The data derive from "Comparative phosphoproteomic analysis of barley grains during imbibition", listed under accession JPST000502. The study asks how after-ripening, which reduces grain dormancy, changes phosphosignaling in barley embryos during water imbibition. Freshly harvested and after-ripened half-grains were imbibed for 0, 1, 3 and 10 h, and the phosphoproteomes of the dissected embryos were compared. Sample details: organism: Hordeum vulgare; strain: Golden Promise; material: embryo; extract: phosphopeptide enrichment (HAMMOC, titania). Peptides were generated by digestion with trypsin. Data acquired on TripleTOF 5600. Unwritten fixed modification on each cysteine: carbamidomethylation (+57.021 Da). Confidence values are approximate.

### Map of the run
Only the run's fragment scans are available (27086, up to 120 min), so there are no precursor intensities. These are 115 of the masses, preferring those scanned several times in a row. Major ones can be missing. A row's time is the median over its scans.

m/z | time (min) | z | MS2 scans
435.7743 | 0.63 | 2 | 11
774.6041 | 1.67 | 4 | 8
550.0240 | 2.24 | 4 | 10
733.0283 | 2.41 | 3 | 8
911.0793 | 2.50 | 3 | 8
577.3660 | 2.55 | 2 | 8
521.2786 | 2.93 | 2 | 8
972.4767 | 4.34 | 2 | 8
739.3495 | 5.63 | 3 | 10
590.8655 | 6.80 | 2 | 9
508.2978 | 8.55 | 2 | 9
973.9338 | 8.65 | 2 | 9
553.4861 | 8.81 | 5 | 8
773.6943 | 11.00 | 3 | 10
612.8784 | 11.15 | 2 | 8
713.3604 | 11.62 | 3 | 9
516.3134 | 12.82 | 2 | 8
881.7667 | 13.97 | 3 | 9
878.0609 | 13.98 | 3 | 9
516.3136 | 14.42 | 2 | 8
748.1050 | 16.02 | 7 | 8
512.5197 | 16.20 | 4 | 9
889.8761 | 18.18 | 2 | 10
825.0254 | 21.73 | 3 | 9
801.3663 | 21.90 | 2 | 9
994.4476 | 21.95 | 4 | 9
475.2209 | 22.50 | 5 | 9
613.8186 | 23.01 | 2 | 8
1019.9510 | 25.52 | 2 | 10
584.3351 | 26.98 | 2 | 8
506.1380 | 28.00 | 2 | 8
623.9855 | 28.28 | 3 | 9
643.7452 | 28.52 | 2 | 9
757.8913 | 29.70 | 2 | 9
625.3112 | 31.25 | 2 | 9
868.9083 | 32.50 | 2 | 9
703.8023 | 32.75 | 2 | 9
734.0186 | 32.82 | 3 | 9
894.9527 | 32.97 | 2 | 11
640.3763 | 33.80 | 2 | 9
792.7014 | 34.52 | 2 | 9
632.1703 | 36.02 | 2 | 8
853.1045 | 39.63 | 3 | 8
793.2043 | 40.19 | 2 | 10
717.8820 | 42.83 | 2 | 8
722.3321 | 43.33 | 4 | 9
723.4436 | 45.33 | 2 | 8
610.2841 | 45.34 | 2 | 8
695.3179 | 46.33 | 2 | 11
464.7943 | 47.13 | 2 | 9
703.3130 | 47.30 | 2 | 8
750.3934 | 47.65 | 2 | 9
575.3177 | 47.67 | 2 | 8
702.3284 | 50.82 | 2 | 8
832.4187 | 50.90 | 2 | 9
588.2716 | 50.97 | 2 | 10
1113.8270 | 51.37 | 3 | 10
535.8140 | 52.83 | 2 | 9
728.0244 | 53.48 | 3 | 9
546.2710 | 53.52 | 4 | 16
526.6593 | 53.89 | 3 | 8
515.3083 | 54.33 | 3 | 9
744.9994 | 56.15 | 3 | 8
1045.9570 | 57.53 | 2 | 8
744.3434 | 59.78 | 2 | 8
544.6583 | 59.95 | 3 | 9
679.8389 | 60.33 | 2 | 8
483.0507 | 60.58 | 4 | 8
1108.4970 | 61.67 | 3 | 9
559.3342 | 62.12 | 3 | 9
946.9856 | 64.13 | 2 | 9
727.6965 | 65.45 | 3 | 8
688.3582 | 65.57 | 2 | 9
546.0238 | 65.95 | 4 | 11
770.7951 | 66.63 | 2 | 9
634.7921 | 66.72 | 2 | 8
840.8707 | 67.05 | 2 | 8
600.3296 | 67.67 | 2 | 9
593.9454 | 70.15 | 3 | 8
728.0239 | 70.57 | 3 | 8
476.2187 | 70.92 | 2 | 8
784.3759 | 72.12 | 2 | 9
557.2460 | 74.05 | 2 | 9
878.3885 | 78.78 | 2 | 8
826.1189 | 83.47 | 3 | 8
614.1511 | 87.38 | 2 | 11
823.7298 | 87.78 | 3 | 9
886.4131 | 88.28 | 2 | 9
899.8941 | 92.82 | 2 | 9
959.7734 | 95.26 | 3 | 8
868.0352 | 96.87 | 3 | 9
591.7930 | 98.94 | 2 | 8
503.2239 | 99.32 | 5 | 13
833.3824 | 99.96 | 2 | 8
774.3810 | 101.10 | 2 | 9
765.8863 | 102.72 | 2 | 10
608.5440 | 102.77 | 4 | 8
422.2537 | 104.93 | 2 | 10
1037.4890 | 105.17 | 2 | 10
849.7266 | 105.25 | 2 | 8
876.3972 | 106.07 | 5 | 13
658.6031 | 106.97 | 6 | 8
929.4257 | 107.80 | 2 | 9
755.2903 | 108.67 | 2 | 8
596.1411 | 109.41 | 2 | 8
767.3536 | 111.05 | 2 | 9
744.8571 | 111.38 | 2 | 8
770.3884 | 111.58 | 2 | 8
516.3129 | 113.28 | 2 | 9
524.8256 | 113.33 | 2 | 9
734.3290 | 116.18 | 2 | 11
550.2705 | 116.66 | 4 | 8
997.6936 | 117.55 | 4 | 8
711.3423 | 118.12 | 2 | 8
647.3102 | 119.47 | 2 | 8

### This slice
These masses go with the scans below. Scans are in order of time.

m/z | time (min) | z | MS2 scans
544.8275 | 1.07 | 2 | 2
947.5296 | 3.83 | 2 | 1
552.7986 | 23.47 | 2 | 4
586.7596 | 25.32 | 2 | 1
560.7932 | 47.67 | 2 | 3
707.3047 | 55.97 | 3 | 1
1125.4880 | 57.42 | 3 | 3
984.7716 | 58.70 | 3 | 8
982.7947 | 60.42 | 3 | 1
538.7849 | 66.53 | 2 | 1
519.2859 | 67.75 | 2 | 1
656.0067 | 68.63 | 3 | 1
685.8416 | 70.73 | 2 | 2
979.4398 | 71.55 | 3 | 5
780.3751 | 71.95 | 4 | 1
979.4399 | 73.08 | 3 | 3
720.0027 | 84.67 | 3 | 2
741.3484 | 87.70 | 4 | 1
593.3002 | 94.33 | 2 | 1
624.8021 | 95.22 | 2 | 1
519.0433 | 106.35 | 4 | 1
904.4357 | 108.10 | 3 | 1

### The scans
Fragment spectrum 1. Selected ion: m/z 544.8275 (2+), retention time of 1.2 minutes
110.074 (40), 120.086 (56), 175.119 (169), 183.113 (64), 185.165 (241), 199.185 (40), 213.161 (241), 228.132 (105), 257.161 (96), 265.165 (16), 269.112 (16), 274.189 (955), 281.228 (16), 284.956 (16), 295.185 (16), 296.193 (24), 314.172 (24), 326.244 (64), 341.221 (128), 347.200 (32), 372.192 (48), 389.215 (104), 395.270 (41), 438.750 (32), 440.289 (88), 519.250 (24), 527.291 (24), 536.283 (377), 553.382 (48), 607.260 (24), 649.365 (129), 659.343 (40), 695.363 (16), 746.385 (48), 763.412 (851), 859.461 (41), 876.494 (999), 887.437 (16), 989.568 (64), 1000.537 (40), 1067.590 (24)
Best hit: VLLNIFDVR, 99%
What each peak is: 175.12 -> y1, 185.17 -> a2, 213.16 -> b2, 228.13 -> internal-LN, 257.16 -> y2-NH3, 274.19 -> y2, 326.24 -> b3, 341.22 -> internal-LLN, 372.19 -> y3-NH3, 389.22 -> y3, 438.75 -> y7²⁺, 440.29 -> b4, 519.25 -> y4-NH3, 536.28 -> y4, 649.37 -> y5, 746.39 -> y6-NH3, 763.41 -> y6, 859.46 -> y7-NH3, 876.49 -> y7, 989.57 -> y8

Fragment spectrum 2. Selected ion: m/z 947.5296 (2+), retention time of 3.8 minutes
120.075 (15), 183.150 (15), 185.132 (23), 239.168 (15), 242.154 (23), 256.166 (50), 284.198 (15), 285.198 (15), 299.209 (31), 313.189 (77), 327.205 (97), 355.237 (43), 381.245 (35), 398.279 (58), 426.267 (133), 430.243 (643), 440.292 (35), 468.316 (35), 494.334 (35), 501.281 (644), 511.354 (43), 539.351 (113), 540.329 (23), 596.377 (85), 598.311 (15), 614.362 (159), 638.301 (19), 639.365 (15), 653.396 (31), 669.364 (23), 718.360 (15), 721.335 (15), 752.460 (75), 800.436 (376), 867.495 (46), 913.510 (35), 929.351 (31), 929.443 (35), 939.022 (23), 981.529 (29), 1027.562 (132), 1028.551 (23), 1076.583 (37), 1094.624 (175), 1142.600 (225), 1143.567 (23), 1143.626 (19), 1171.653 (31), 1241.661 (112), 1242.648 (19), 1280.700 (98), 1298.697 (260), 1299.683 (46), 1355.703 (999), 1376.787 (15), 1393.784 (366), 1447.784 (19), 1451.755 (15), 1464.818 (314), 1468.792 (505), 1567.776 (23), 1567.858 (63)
Best hit: LAAAVLGGVDNIWIAPGTR, 99%
What each peak is: 185.13 -> b2, 256.17 -> b3, 284.20 -> internal-AVL, 299.21 -> a4, 313.19 -> internal-AAAV, 327.21 -> b4, 355.24 -> internal-AAVL, 398.28 -> a5, 426.27 -> b5, 430.24 -> y4, 501.28 -> y5, 539.35 -> b6, 596.38 -> b7, 614.36 -> y6, 653.40 -> b8, 669.36 -> y13-H2O²⁺, 752.46 -> b9, 800.44 -> y7, 867.50 -> b10, 913.51 -> y8, 939.02 -> precursor-NH3²⁺, 981.53 -> b11, 1027.56 -> y9, 1094.62 -> b12, 1142.60 -> y10, 1241.66 -> y11, 1280.70 -> b13, 1298.70 -> y12, 1355.70 -> y13, 1393.78 -> b14, 1447.78 -> b15-NH3, 1451.76 -> y14-NH3, 1464.82 -> b15, 1468.79 -> y14, 1567.86 -> y15

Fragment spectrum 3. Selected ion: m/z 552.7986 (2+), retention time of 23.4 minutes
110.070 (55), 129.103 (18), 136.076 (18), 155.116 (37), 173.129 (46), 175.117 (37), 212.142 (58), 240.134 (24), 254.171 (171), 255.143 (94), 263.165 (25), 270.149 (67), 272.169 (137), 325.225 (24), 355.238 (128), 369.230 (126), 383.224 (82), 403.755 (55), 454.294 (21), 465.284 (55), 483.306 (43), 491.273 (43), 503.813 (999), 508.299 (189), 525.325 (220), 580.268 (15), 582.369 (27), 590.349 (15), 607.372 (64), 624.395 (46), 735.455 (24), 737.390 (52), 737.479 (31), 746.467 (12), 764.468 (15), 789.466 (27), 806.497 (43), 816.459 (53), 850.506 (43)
Best hit: SLS(ph)LVPRPR, 95%
What each peak is: 173.13 -> a2, 175.12 -> y1, 255.14 -> y2-NH3, 263.17 -> y4²⁺, 270.15 -> b3-H3PO4, 272.17 -> y2, 383.22 -> b4-H3PO4, 403.76 -> y7-H3PO4²⁺, 503.81 -> precursor-H3PO4²⁺, 508.30 -> y4-NH3, 525.33 -> y4, 580.27 -> b5, 607.37 -> y5-NH3, 624.40 -> y5, 735.46 -> b7-H3PO4, 737.48 -> y6, 806.50 -> y7-H3PO4

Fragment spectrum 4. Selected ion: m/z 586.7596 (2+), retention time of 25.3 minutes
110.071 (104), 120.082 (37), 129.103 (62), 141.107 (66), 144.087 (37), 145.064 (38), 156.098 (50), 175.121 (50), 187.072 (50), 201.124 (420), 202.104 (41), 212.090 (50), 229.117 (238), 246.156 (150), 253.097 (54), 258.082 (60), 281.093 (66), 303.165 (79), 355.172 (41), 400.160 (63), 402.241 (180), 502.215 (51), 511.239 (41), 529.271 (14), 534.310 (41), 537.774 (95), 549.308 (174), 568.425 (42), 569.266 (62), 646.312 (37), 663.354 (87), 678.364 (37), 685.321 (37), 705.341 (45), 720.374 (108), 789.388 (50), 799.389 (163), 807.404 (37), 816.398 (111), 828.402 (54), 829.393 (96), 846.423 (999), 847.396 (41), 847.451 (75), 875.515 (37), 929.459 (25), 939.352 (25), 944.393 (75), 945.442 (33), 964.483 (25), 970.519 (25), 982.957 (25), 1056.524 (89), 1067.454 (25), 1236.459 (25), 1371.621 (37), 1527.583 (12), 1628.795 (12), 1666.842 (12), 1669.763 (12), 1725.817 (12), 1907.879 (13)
Best hit: DIGS(ph)GNFGVAR, 99%
What each peak is: 120.08 -> F immonium, 175.12 -> y1, 201.12 -> a2, 229.12 -> b2, 246.16 -> y2, 402.24 -> y4, 537.77 -> precursor-H3PO4²⁺, 549.31 -> y5, 663.35 -> y6, 720.37 -> y7, 789.39 -> y8-H3PO4, 829.39 -> b9-H3PO4, 846.42 -> y9-H3PO4, 944.39 -> y9

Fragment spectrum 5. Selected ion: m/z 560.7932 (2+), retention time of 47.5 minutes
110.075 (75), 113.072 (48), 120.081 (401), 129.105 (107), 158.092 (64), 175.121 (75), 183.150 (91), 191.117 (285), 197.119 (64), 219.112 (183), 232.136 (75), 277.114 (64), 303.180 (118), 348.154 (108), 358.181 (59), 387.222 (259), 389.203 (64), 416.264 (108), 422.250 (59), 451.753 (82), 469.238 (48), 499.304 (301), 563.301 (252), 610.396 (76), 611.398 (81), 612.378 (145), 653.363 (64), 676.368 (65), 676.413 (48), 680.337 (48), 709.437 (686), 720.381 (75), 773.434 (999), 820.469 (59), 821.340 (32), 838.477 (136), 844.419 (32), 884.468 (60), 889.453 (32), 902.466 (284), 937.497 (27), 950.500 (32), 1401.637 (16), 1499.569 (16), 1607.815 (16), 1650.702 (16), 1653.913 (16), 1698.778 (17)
Best hit: AFEPIM(ox)LAGR, 99%
What each peak is: 120.08 -> F immonium, 158.09 -> y1-NH3, 175.12 -> y1, 191.12 -> a2, 219.11 -> b2, 232.14 -> y2, 303.18 -> y3, 348.15 -> b3, 358.18 -> internal-PIM(ox), 387.22 -> y7²⁺, 416.26 -> y4, 499.30 -> y5-CH4SO, 563.30 -> y5, 676.37 -> y6, 709.44 -> y7-CH4SO, 773.43 -> y7, 838.48 -> y8-CH4SO, 884.47 -> y8-H2O, 889.45 -> b8, 902.47 -> y8

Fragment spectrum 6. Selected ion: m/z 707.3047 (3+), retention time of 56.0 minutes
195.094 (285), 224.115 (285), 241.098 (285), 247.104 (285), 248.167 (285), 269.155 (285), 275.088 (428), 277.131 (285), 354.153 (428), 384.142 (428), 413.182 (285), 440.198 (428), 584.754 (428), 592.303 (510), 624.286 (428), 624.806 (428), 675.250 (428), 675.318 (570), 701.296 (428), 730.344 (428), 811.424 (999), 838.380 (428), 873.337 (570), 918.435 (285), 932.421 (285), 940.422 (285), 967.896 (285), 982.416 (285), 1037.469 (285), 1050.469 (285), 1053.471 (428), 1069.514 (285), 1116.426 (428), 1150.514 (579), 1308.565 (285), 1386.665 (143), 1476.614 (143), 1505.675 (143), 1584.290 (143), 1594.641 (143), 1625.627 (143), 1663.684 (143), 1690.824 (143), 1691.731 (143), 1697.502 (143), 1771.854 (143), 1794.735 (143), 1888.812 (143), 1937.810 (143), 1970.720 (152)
Best hit: GQFEHNCPPTNYSM(ox)FFK, 90%
What each peak is: 584.75 -> b10²⁺, 624.29 -> y10²⁺, 675.32 -> y5, 701.30 -> precursor-H2O³⁺, 838.38 -> y6, 873.34 -> b7, 967.90 -> y15²⁺, 1053.47 -> y8, 1150.51 -> y9

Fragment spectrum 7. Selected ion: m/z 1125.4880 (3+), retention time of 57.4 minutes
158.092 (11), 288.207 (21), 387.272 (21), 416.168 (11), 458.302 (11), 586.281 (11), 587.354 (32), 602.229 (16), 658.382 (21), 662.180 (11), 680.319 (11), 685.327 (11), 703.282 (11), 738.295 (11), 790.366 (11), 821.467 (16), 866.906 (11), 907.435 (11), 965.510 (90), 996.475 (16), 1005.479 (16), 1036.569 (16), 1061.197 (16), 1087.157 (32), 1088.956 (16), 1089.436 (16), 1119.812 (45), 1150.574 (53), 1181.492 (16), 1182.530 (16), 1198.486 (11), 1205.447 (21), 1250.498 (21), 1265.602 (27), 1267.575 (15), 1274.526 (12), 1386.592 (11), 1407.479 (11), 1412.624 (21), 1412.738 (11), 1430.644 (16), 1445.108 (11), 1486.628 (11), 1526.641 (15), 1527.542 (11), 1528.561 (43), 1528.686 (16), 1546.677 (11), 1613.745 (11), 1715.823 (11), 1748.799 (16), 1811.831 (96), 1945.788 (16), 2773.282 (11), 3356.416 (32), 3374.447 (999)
Best hit: QGTEADTATHVSS(ph)PTPTSNM(ox)DNAGSYAEAVLR, 65%; alternatively QGTEADTATHVSSPT(ph)PTSNM(ox)DNAGSYAEAVLR, 15%
What each peak is for the first candidate: 158.09 -> a2, 288.21 -> y2, 387.27 -> y3, 458.30 -> y4, 587.35 -> y5, 658.38 -> y6, 703.28 -> b7, 821.47 -> y7, 965.51 -> y9, 996.48 -> y19-H2O²⁺, 1005.48 -> y19²⁺, 1088.96 -> y20²⁺, 1119.81 -> precursor-NH3³⁺, 1150.57 -> y11, 1181.49 -> b12-NH3, 1265.60 -> y12, 1267.58 -> b13-H3PO4, 1412.62 -> y13, 1613.75 -> y15, 1811.83 -> y17, 1945.79 -> b19-NH3, 3374.45 -> precursor

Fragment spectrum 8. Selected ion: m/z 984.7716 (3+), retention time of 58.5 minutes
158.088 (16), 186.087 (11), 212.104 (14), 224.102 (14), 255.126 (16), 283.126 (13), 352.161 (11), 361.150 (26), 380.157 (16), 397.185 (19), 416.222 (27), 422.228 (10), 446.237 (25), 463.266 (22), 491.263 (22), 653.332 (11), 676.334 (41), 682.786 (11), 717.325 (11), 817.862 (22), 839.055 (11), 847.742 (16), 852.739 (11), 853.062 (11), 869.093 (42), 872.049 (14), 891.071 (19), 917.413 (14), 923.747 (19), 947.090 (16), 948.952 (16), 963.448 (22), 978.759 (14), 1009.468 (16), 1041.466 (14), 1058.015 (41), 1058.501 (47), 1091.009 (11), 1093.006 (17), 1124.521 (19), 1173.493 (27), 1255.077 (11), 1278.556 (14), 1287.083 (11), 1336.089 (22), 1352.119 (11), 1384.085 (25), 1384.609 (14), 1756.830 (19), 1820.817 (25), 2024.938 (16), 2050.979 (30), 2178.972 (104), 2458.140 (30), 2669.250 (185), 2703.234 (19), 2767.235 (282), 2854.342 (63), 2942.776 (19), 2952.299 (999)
Best hit: NAPGGPLS(ph)PGGFSVNRPGTGGMM(ox)PGM(ox)PGSR, 45%; alternatively NAPGGPLS(ph)PGGFSVNRPGTGGM(ox)MPGM(ox)PGSR, 40%
What each peak is for the first candidate: 186.09 -> b2, 212.10 -> internal-PGG, 380.16 -> b5-NH3, 397.19 -> b5, 416.22 -> y4, 653.33 -> y7-CH4SO, 676.33 -> b8-H3PO4, 682.79 -> y14²⁺, 717.33 -> y7, 817.86 -> y16²⁺, 978.76 -> precursor-H2O³⁺, 1009.47 -> y21-CH4SO²⁺, 1041.47 -> y21²⁺, 1124.52 -> y23-H3PO4²⁺, 1173.49 -> y23²⁺, 1278.56 -> y25²⁺, 1384.09 -> y28²⁺, 1820.82 -> y18, 2024.94 -> y20, 2178.97 -> y22, 2458.14 -> y25-H3PO4, 2669.25 -> y28-H3PO4, 2767.24 -> y28, 2952.30 -> precursor

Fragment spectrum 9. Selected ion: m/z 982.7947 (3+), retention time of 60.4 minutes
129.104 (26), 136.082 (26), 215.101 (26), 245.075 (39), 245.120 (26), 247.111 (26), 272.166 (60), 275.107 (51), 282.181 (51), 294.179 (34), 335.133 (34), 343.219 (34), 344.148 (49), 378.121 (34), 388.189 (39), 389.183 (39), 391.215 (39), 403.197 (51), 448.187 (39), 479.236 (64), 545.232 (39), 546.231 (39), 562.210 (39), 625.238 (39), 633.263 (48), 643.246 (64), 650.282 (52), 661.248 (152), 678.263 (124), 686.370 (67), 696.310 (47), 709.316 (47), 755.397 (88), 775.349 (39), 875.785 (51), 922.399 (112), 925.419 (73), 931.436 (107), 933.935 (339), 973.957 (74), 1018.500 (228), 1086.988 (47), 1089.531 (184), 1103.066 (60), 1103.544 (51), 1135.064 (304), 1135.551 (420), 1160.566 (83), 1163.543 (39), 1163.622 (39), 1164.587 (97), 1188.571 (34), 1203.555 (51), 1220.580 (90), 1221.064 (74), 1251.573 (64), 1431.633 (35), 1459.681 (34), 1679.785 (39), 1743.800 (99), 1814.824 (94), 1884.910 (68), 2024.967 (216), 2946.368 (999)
Best hit: VDEYGNPFPLAGGM(ox)GGAHAAPGTGGQFQAR, 90%
What each peak is: 215.10 -> b2, 282.18 -> internal-PLA, 335.13 -> internal-YGN, 344.15 -> b3, 661.25 -> b6-NH3, 678.26 -> b6, 922.40 -> b8, 1018.50 -> y10, 1089.53 -> y11, 1135.06 -> y24²⁺, 1160.57 -> y12, 1188.57 -> y26-CH4SO²⁺, 1203.56 -> b11, 1220.58 -> y26²⁺, 1679.79 -> y19-CH4SO, 1743.80 -> y19, 1814.82 -> y20, 2024.97 -> y22

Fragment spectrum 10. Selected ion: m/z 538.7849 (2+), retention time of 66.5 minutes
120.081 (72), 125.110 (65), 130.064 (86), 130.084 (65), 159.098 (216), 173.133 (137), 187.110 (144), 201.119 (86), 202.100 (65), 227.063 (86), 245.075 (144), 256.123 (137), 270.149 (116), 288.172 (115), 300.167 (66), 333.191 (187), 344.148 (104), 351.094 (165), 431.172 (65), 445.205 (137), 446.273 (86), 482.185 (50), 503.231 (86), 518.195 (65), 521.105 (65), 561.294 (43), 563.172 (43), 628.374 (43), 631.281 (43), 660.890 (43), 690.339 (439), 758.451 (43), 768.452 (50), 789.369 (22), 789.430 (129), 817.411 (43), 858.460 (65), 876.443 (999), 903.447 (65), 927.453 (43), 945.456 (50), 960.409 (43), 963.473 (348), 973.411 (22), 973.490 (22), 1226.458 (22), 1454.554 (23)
Best hit: LSSVEDLWK, 99%
What each peak is: 130.08 -> y1-NH3, 201.12 -> b2, 227.06 -> internal-ED-H2O, 245.08 -> internal-ED, 270.15 -> b3-H2O, 300.17 -> internal-LW, 333.19 -> y2, 431.17 -> internal-SVED, 446.27 -> y3, 561.29 -> y4, 631.28 -> b6, 690.34 -> y5, 876.44 -> y7, 945.46 -> y8-H2O, 963.47 -> y8

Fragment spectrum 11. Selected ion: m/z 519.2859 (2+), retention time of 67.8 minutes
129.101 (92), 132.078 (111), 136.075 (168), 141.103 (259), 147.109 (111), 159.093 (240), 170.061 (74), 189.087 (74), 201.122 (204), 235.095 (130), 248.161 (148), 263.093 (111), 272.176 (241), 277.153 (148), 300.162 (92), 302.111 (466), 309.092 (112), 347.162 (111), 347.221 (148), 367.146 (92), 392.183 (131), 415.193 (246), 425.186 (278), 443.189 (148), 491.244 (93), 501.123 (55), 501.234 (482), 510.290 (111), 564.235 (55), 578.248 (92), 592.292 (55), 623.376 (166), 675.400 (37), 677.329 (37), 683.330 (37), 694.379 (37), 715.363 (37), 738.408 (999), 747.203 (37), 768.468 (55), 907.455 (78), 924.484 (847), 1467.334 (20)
Best hit: IWDLYVTK, 99%
What each peak is: 129.10 -> y1-H2O, 136.08 -> Y immonium, 159.09 -> W immonium, 201.12 -> internal-VT, 248.16 -> y2, 272.18 -> a2, 277.15 -> internal-LY, 392.18 -> internal-DLY, 415.19 -> b3, 510.29 -> y4, 623.38 -> y5, 738.41 -> y6, 907.46 -> y7-NH3, 924.48 -> y7

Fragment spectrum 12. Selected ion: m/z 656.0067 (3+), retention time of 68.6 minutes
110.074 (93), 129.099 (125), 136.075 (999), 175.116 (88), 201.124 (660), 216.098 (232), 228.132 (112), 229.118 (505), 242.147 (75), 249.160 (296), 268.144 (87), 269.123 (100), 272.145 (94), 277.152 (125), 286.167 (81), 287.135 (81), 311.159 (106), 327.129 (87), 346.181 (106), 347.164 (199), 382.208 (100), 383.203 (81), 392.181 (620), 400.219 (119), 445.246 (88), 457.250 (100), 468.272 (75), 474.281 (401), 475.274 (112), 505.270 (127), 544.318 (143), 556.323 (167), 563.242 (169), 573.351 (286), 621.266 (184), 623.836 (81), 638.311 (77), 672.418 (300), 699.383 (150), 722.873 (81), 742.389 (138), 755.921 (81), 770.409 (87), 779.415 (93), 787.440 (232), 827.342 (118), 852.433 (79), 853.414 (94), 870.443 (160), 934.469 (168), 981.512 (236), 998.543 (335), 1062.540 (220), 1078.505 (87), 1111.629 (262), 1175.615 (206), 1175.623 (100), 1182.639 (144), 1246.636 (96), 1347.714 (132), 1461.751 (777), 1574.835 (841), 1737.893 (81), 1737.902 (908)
Best hit: DLYINTAIQM(ox)DVVGNRK, 99%
What each peak is: 136.08 -> Y immonium, 201.12 -> a2, 216.10 -> internal-NT, 229.12 -> b2, 269.12 -> internal-NTA-H2O, 287.14 -> internal-NTA, 392.18 -> b3, 400.22 -> internal-INTA, 457.25 -> y4-NH3, 474.28 -> y4, 505.27 -> b4, 556.32 -> y5-NH3, 573.35 -> y5, 623.84 -> y11²⁺, 672.42 -> y6, 722.87 -> y13-NH3²⁺, 770.41 -> y7-NH3, 779.42 -> y14-NH3²⁺, 787.44 -> y7, 934.47 -> y8, 998.54 -> y9-CH4SO, 1062.54 -> y9, 1111.63 -> y10-CH4SO, 1175.62 -> y10, 1246.64 -> y11, 1347.71 -> y12, 1461.75 -> y13, 1574.84 -> y14, 1737.89 -> y15

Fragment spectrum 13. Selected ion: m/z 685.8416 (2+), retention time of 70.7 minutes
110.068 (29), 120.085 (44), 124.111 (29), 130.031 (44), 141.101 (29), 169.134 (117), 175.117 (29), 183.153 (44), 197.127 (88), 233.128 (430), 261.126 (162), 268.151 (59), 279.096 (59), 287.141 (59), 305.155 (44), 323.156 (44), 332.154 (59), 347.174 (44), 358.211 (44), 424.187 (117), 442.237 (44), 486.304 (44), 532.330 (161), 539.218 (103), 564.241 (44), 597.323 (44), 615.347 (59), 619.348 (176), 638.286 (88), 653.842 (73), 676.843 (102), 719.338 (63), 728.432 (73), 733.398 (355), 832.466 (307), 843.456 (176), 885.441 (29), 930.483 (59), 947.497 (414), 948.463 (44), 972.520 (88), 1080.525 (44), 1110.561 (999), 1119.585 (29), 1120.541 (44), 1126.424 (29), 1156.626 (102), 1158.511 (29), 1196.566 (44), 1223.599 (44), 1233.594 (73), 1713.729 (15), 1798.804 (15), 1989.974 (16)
Best hit: M(ox)IYDVNSPLFR, 99%
What each peak is: 175.12 -> y1, 197.13 -> b2-CH4SO, 233.13 -> a2, 261.13 -> b2, 279.10 -> internal-YD, 358.21 -> internal-PLF, 424.19 -> b3, 532.33 -> y4, 539.22 -> b4, 619.35 -> y5, 638.29 -> b5, 653.84 -> precursor-CH4SO²⁺, 676.84 -> precursor-H2O²⁺, 733.40 -> y6, 832.47 -> y7, 930.48 -> y8-NH3, 947.50 -> y8, 1110.56 -> y9, 1196.57 -> b10

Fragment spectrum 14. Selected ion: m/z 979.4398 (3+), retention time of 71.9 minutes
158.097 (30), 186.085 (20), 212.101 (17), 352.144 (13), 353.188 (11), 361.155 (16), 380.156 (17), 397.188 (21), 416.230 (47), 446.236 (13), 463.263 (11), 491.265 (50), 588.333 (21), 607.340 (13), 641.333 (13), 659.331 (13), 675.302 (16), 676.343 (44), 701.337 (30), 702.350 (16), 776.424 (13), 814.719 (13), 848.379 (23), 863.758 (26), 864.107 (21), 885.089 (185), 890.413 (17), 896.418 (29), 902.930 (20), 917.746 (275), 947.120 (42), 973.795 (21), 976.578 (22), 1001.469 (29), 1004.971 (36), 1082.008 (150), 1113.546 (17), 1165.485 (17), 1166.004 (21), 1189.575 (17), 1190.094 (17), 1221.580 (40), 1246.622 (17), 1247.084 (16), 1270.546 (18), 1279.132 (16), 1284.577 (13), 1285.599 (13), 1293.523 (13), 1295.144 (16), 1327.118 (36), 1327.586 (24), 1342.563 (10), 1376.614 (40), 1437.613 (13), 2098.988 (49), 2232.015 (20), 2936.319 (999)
Best hit: NAPGGPLS(ph)PGGFSVNRPGTGGMM(ox)PGMPGSR, 85%
What each peak is: 186.09 -> b2, 380.16 -> b5-NH3, 397.19 -> b5, 416.23 -> y4, 676.34 -> b8-H3PO4, 701.34 -> y7, 848.38 -> y8, 902.93 -> y18²⁺, 917.75 -> y28³⁺, 1004.97 -> y20²⁺, 1082.01 -> y22²⁺, 1165.49 -> y23²⁺, 1221.58 -> y25-H3PO4²⁺, 1270.55 -> y25²⁺, 1327.12 -> y28-H3PO4²⁺, 1327.59 -> y27²⁺, 2098.99 -> y22-CH4SO, 2232.02 -> y23-H3PO4, 2936.32 -> precursor

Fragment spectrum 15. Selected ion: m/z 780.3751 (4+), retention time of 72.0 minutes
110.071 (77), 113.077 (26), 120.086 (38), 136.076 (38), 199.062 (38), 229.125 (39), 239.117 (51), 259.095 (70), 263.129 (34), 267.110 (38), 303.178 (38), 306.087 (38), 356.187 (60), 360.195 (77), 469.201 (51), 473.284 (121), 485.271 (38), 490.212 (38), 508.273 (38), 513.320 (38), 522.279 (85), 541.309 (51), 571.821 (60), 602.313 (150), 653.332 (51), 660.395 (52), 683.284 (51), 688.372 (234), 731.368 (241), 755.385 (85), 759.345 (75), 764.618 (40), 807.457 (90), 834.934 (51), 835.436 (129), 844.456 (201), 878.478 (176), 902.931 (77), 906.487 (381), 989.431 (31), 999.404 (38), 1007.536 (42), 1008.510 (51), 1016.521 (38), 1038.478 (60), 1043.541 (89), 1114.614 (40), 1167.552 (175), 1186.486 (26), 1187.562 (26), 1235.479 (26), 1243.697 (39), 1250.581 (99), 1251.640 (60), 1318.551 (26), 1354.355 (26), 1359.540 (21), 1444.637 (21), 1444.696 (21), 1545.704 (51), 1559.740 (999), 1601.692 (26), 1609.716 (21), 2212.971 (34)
Best hit: REIAAFFAHVTHETGHM(ox)CYIEEIGGAR, 90%
What each peak is: 110.07 -> H immonium, 136.08 -> Y immonium, 229.13 -> y2-NH3, 239.12 -> internal-TH, 259.10 -> internal-EE, 267.11 -> internal-HE, 303.18 -> y3, 360.20 -> y4, 473.28 -> y5, 522.28 -> b9²⁺, 541.31 -> b5, 688.37 -> b6, 731.37 -> y7, 755.39 -> b13²⁺, 807.46 -> a7, 835.44 -> b7, 844.46 -> y8, 906.49 -> b8, 1038.48 -> y18²⁺, 1043.54 -> b9, 1167.55 -> y10, 1250.58 -> b21-NH3²⁺, 1559.74 -> precursor²⁺, 1609.72 -> y14, 2212.97 -> y19

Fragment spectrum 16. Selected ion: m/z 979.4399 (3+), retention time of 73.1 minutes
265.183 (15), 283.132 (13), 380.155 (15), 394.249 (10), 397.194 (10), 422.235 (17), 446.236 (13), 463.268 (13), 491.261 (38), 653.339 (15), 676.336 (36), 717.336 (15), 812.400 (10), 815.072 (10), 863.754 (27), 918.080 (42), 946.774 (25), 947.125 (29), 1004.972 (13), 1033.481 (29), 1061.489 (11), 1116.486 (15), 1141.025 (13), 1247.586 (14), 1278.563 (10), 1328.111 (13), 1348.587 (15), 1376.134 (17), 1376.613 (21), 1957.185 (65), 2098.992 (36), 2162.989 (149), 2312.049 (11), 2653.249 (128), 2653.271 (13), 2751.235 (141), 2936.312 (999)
Best hit: NAPGGPLS(ph)PGGFSVNRPGTGGMMPGM(ox)PGSR, 30%; alternatively NAPGGPLS(ph)PGGFSVNRPGTGGMMP(ox)GMPGSR, 10%; alternatively NAPGGPLS(ph)PGGFSVNRPGTGGMMPGMP(ox)GSR, 10%
What each peak is for the first candidate: 380.16 -> b5-NH3, 653.34 -> y7-CH4SO, 676.34 -> b8-H3PO4, 717.34 -> y7, 946.77 -> precursor-H3PO4³⁺, 1004.97 -> y20²⁺, 1033.48 -> y21²⁺, 1061.49 -> b23-H3PO4²⁺, 1348.59 -> y14, 1376.13 -> y28²⁺, 2098.99 -> y22-CH4SO, 2162.99 -> y22, 2653.25 -> y28-H3PO4, 2751.24 -> y28, 2936.31 -> precursor

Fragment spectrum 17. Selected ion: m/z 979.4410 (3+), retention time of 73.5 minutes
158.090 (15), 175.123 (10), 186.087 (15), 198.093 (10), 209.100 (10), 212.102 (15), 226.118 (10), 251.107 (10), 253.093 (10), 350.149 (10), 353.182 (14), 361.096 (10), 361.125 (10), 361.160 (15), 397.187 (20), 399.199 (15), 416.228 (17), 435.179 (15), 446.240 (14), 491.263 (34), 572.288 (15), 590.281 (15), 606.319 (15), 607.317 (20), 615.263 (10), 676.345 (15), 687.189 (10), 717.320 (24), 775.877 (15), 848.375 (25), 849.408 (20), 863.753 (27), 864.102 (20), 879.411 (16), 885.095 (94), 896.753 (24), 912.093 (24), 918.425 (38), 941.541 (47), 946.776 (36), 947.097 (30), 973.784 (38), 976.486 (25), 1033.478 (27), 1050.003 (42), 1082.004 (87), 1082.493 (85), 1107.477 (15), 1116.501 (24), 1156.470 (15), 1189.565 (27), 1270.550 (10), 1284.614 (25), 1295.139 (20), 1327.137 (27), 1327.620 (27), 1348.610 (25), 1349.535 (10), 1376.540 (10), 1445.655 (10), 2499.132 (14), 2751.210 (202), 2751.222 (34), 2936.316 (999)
Best hit: NAPGGPLS(ph)PGGFSVNRPGTGGMM(ox)PGMPGSR, 50%; alternatively NAPGGPLS(ph)PGGFSVNRPGTGGMMPGM(ox)PGSR, 25%; alternatively NAPGGPLS(ph)PGGFSVNRPGTGGMMP(ox)GMPGSR, 10%
What each peak is for the first candidate: 158.09 -> a2, 186.09 -> b2, 397.19 -> b5, 399.20 -> y4-NH3, 416.23 -> y4, 607.32 -> b7, 676.35 -> b8-H3PO4, 848.38 -> y8, 946.78 -> precursor-H3PO4³⁺, 1033.48 -> y21²⁺, 1050.00 -> y22-CH4SO²⁺, 1082.00 -> y22²⁺, 1116.50 -> y23-H3PO4²⁺, 1156.47 -> y23-H2O²⁺, 1270.55 -> y25²⁺, 1327.14 -> y28-H3PO4²⁺, 2499.13 -> y26-H3PO4, 2751.22 -> y28, 2936.32 -> precursor

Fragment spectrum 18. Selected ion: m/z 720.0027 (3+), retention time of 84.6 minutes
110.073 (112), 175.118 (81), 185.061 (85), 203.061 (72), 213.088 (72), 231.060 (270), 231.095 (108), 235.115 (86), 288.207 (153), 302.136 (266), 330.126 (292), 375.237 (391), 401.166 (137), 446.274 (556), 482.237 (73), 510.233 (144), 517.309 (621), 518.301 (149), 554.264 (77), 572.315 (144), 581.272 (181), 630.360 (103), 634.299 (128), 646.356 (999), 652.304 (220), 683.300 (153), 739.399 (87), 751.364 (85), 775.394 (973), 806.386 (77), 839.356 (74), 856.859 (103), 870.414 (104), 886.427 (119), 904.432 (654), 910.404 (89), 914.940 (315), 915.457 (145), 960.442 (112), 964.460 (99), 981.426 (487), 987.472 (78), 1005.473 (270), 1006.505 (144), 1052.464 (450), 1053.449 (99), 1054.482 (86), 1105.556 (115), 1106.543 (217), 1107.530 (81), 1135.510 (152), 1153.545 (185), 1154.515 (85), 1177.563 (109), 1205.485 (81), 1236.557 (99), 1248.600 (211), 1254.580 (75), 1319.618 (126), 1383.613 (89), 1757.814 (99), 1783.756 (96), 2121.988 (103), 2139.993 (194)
Best hit: DDVATAEHAAATTEEEAASLR, 99%
What each peak is: 110.07 -> H immonium, 175.12 -> y1, 231.06 -> b2, 288.21 -> y2, 302.14 -> a3, 330.13 -> b3, 375.24 -> y3, 401.17 -> b4, 446.27 -> y4, 517.31 -> y5, 646.36 -> y6, 683.30 -> b14-H2O²⁺, 775.39 -> y7, 839.36 -> b8, 856.86 -> b17²⁺, 870.41 -> y17-H2O²⁺, 886.43 -> y8-H2O, 904.43 -> y8, 910.40 -> b9, 914.94 -> y18²⁺, 964.46 -> y19²⁺, 981.43 -> b10, 987.47 -> y9-H2O, 1005.47 -> y9, 1052.46 -> b11, 1106.54 -> y10, 1135.51 -> b12-H2O, 1177.56 -> y11, 1236.56 -> b13-H2O, 1248.60 -> y12, 1254.58 -> b13, 1319.62 -> y13, 1383.61 -> b14, 1757.81 -> y17, 1783.76 -> b18

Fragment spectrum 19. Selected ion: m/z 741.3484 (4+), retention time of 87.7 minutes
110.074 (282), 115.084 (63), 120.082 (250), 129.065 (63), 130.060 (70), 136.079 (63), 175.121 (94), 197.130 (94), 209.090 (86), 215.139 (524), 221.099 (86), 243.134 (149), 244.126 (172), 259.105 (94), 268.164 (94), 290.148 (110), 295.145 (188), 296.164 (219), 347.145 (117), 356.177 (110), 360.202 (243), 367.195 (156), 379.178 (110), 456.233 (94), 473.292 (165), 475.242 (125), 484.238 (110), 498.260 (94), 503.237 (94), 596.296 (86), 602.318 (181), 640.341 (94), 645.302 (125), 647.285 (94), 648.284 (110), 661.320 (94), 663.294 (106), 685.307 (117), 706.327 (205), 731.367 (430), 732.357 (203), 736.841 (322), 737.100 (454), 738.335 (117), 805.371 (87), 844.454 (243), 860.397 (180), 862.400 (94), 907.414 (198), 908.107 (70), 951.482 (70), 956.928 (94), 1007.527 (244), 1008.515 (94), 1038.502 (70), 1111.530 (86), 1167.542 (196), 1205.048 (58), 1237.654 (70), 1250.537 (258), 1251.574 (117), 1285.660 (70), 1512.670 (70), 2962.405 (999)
Compared with scan 15, the neutral mass is about 156.11 Da lighter. Recurring here: scan 15's y4, y5, y7, y8 and y10.
Best hit: EIAAFFAHVTHETGHM(ox)CYIEEIGGAR, 90%
What each peak is: 110.07 -> H immonium, 120.08 -> F immonium, 129.07 -> internal-GA, 175.12 -> y1, 215.14 -> a2, 243.13 -> b2, 290.15 -> internal-AAF, 295.15 -> internal-FF, 296.16 -> b3-H2O, 360.20 -> y4, 367.20 -> b4-H2O, 473.29 -> y5, 475.24 -> internal-HVTH, 602.32 -> y6, 731.37 -> y7, 736.84 -> precursor-H2O⁴⁺, 737.10 -> precursor-NH3⁴⁺, 738.34 -> y19³⁺, 805.37 -> y14²⁺, 844.45 -> y8, 907.41 -> y24³⁺, 1007.53 -> y9, 1167.54 -> y10

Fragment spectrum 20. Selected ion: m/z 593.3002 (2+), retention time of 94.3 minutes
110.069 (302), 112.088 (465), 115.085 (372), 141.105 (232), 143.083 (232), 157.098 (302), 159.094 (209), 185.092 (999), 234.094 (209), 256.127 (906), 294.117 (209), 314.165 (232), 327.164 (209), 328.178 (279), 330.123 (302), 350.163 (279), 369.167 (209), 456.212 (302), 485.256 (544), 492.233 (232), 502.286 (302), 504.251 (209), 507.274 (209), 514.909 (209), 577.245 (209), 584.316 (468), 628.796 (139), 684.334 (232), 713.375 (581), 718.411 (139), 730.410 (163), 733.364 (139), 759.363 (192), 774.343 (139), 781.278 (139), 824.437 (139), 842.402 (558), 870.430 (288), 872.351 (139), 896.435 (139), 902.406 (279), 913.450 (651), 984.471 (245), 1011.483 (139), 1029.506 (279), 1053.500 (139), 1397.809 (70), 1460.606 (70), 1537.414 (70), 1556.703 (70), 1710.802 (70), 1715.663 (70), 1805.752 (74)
Best hit: (ac)-AAAAEEVGNRR, 99%
What each peak is: 112.09 -> R-NH3 immonium, 115.09 -> internal-AA-CO, 143.08 -> internal-AA, 157.10 -> a2, 185.09 -> b2, 256.13 -> b3, 327.16 -> b4, 456.21 -> b5, 485.26 -> y4-NH3, 502.29 -> y4, 584.32 -> y5-NH3, 713.38 -> y6-NH3, 730.41 -> y6, 842.40 -> y7-NH3, 913.45 -> y8-NH3, 984.47 -> y9-NH3, 1011.48 -> b10

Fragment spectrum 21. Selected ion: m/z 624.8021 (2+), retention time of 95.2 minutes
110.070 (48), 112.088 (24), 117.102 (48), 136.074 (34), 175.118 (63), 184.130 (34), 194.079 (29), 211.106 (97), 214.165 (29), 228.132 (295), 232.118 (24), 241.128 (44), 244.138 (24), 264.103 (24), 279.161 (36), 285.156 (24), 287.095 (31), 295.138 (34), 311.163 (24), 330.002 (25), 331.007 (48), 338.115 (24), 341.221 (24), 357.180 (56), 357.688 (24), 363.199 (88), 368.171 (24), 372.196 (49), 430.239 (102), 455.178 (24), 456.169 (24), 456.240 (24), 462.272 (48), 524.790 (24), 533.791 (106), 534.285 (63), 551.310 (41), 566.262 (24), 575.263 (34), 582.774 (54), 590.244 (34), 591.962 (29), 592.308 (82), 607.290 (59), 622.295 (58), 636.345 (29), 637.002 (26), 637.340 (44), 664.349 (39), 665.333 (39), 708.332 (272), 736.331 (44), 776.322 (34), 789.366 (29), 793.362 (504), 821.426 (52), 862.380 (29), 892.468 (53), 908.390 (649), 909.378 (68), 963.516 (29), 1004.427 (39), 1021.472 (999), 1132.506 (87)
Best hit: VQIDGNCVTSR, 99%
What each peak is: 112.09 -> R-NH3 immonium, 175.12 -> y1, 211.11 -> b2-NH3, 228.13 -> b2, 244.14 -> y2-H2O, 341.22 -> b3, 363.20 -> y3, 456.24 -> b4, 462.27 -> y4, 566.26 -> y10-H2O²⁺, 575.26 -> y10²⁺, 622.30 -> y5, 736.33 -> y6, 776.32 -> y7-NH3, 793.36 -> y7, 908.39 -> y8, 1004.43 -> y9-NH3, 1021.47 -> y9, 1132.51 -> y10-NH3

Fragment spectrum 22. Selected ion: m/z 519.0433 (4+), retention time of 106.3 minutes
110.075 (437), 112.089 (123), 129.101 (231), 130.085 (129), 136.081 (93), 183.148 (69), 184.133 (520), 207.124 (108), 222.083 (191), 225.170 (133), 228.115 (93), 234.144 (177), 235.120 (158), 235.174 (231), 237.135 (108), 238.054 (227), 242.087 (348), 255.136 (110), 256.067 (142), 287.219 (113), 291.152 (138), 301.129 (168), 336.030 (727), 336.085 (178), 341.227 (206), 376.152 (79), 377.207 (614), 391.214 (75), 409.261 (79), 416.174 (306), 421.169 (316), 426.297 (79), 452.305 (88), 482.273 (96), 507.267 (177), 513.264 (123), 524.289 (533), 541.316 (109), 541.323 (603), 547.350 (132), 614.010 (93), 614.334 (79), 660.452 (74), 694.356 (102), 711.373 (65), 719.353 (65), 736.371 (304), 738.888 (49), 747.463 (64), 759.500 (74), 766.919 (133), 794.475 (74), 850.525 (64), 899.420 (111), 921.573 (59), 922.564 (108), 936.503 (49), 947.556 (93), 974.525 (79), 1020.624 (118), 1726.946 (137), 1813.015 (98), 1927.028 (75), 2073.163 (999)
Best hit: RIRDPDYHVALRPHLSK, 99%
What each peak is: 112.09 -> R-NH3 immonium, 129.10 -> y1-H2O, 130.09 -> y1-NH3, 234.14 -> y2, 376.15 -> internal-PDY, 377.21 -> b6²⁺, 409.26 -> b3-NH3, 426.30 -> b3, 482.27 -> internal-IRDP, 524.29 -> b4-NH3, 541.32 -> b4, 614.01 -> b15³⁺, 736.37 -> b6-NH3, 766.92 -> y13²⁺, 850.53 -> y7, 899.42 -> b7-NH3, 921.57 -> y8, 1020.62 -> y9, 1726.95 -> b14, 1927.03 -> b16, 2073.16 -> precursor

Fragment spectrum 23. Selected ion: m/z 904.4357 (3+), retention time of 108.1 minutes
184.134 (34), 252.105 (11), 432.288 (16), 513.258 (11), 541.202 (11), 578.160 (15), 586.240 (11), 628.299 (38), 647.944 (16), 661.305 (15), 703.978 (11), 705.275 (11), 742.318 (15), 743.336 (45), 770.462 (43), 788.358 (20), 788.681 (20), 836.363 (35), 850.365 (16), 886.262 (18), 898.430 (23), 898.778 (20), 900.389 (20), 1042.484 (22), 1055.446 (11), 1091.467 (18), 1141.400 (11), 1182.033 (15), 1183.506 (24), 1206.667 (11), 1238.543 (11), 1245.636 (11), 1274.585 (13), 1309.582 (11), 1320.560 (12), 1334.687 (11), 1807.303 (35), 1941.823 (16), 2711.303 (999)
Best hit: AIRGDDDYYGGHGQGHNQPAAVTLAK, 90%
What each peak is: 432.29 -> y4, 628.30 -> b6, 743.34 -> b7, 770.46 -> y8, 850.37 -> b16²⁺, 898.43 -> precursor-H2O³⁺, 1042.48 -> y20²⁺, 1055.45 -> b20²⁺, 1182.03 -> b23-H2O²⁺, 1183.51 -> b11, 1206.67 -> y12, 1274.59 -> b25-NH3²⁺, 1320.56 -> b12, 1941.82 -> b18, 2711.30 -> precursor

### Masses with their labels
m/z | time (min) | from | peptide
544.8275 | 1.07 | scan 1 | VLLNIFDVR
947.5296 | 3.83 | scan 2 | LAAAVLGGVDNIWIAPGTR
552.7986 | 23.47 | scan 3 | SLS(ph)LVPRPR
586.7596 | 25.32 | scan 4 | DIGS(ph)GNFGVAR
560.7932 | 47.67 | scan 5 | AFEPIM(ox)LAGR
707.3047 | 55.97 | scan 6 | GQFEHNCPPTNYSM(ox)FFK
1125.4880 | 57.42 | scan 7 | QGTEADTATHVSS(ph)PTPTSNM(ox)DNAGSYAEAVLR (uncertain)
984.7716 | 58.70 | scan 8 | NAPGGPLS(ph)PGGFSVNRPGTGGMM(ox)PGM(ox)PGSR (site uncertain)
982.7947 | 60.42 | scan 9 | VDEYGNPFPLAGGM(ox)GGAHAAPGTGGQFQAR
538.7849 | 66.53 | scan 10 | LSSVEDLWK
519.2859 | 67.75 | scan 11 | IWDLYVTK
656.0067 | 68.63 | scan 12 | DLYINTAIQM(ox)DVVGNRK
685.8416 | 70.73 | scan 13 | M(ox)IYDVNSPLFR
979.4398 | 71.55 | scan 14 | NAPGGPLS(ph)PGGFSVNRPGTGGMM(ox)PGMPGSR
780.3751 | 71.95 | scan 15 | REIAAFFAHVTHETGHM(ox)CYIEEIGGAR
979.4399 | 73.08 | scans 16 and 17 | NAPGGPLS(ph)PGGFSVNRPGTGGMM(ox)PGMPGSR (site uncertain)
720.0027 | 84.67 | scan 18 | DDVATAEHAAATTEEEAASLR
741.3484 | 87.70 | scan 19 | EIAAFFAHVTHETGHM(ox)CYIEEIGGAR
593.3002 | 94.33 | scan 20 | (ac)-AAAAEEVGNRR
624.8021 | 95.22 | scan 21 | VQIDGNCVTSR
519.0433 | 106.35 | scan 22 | RIRDPDYHVALRPHLSK
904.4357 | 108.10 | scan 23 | AIRGDDDYYGGHGQGHNQPAAVTLAK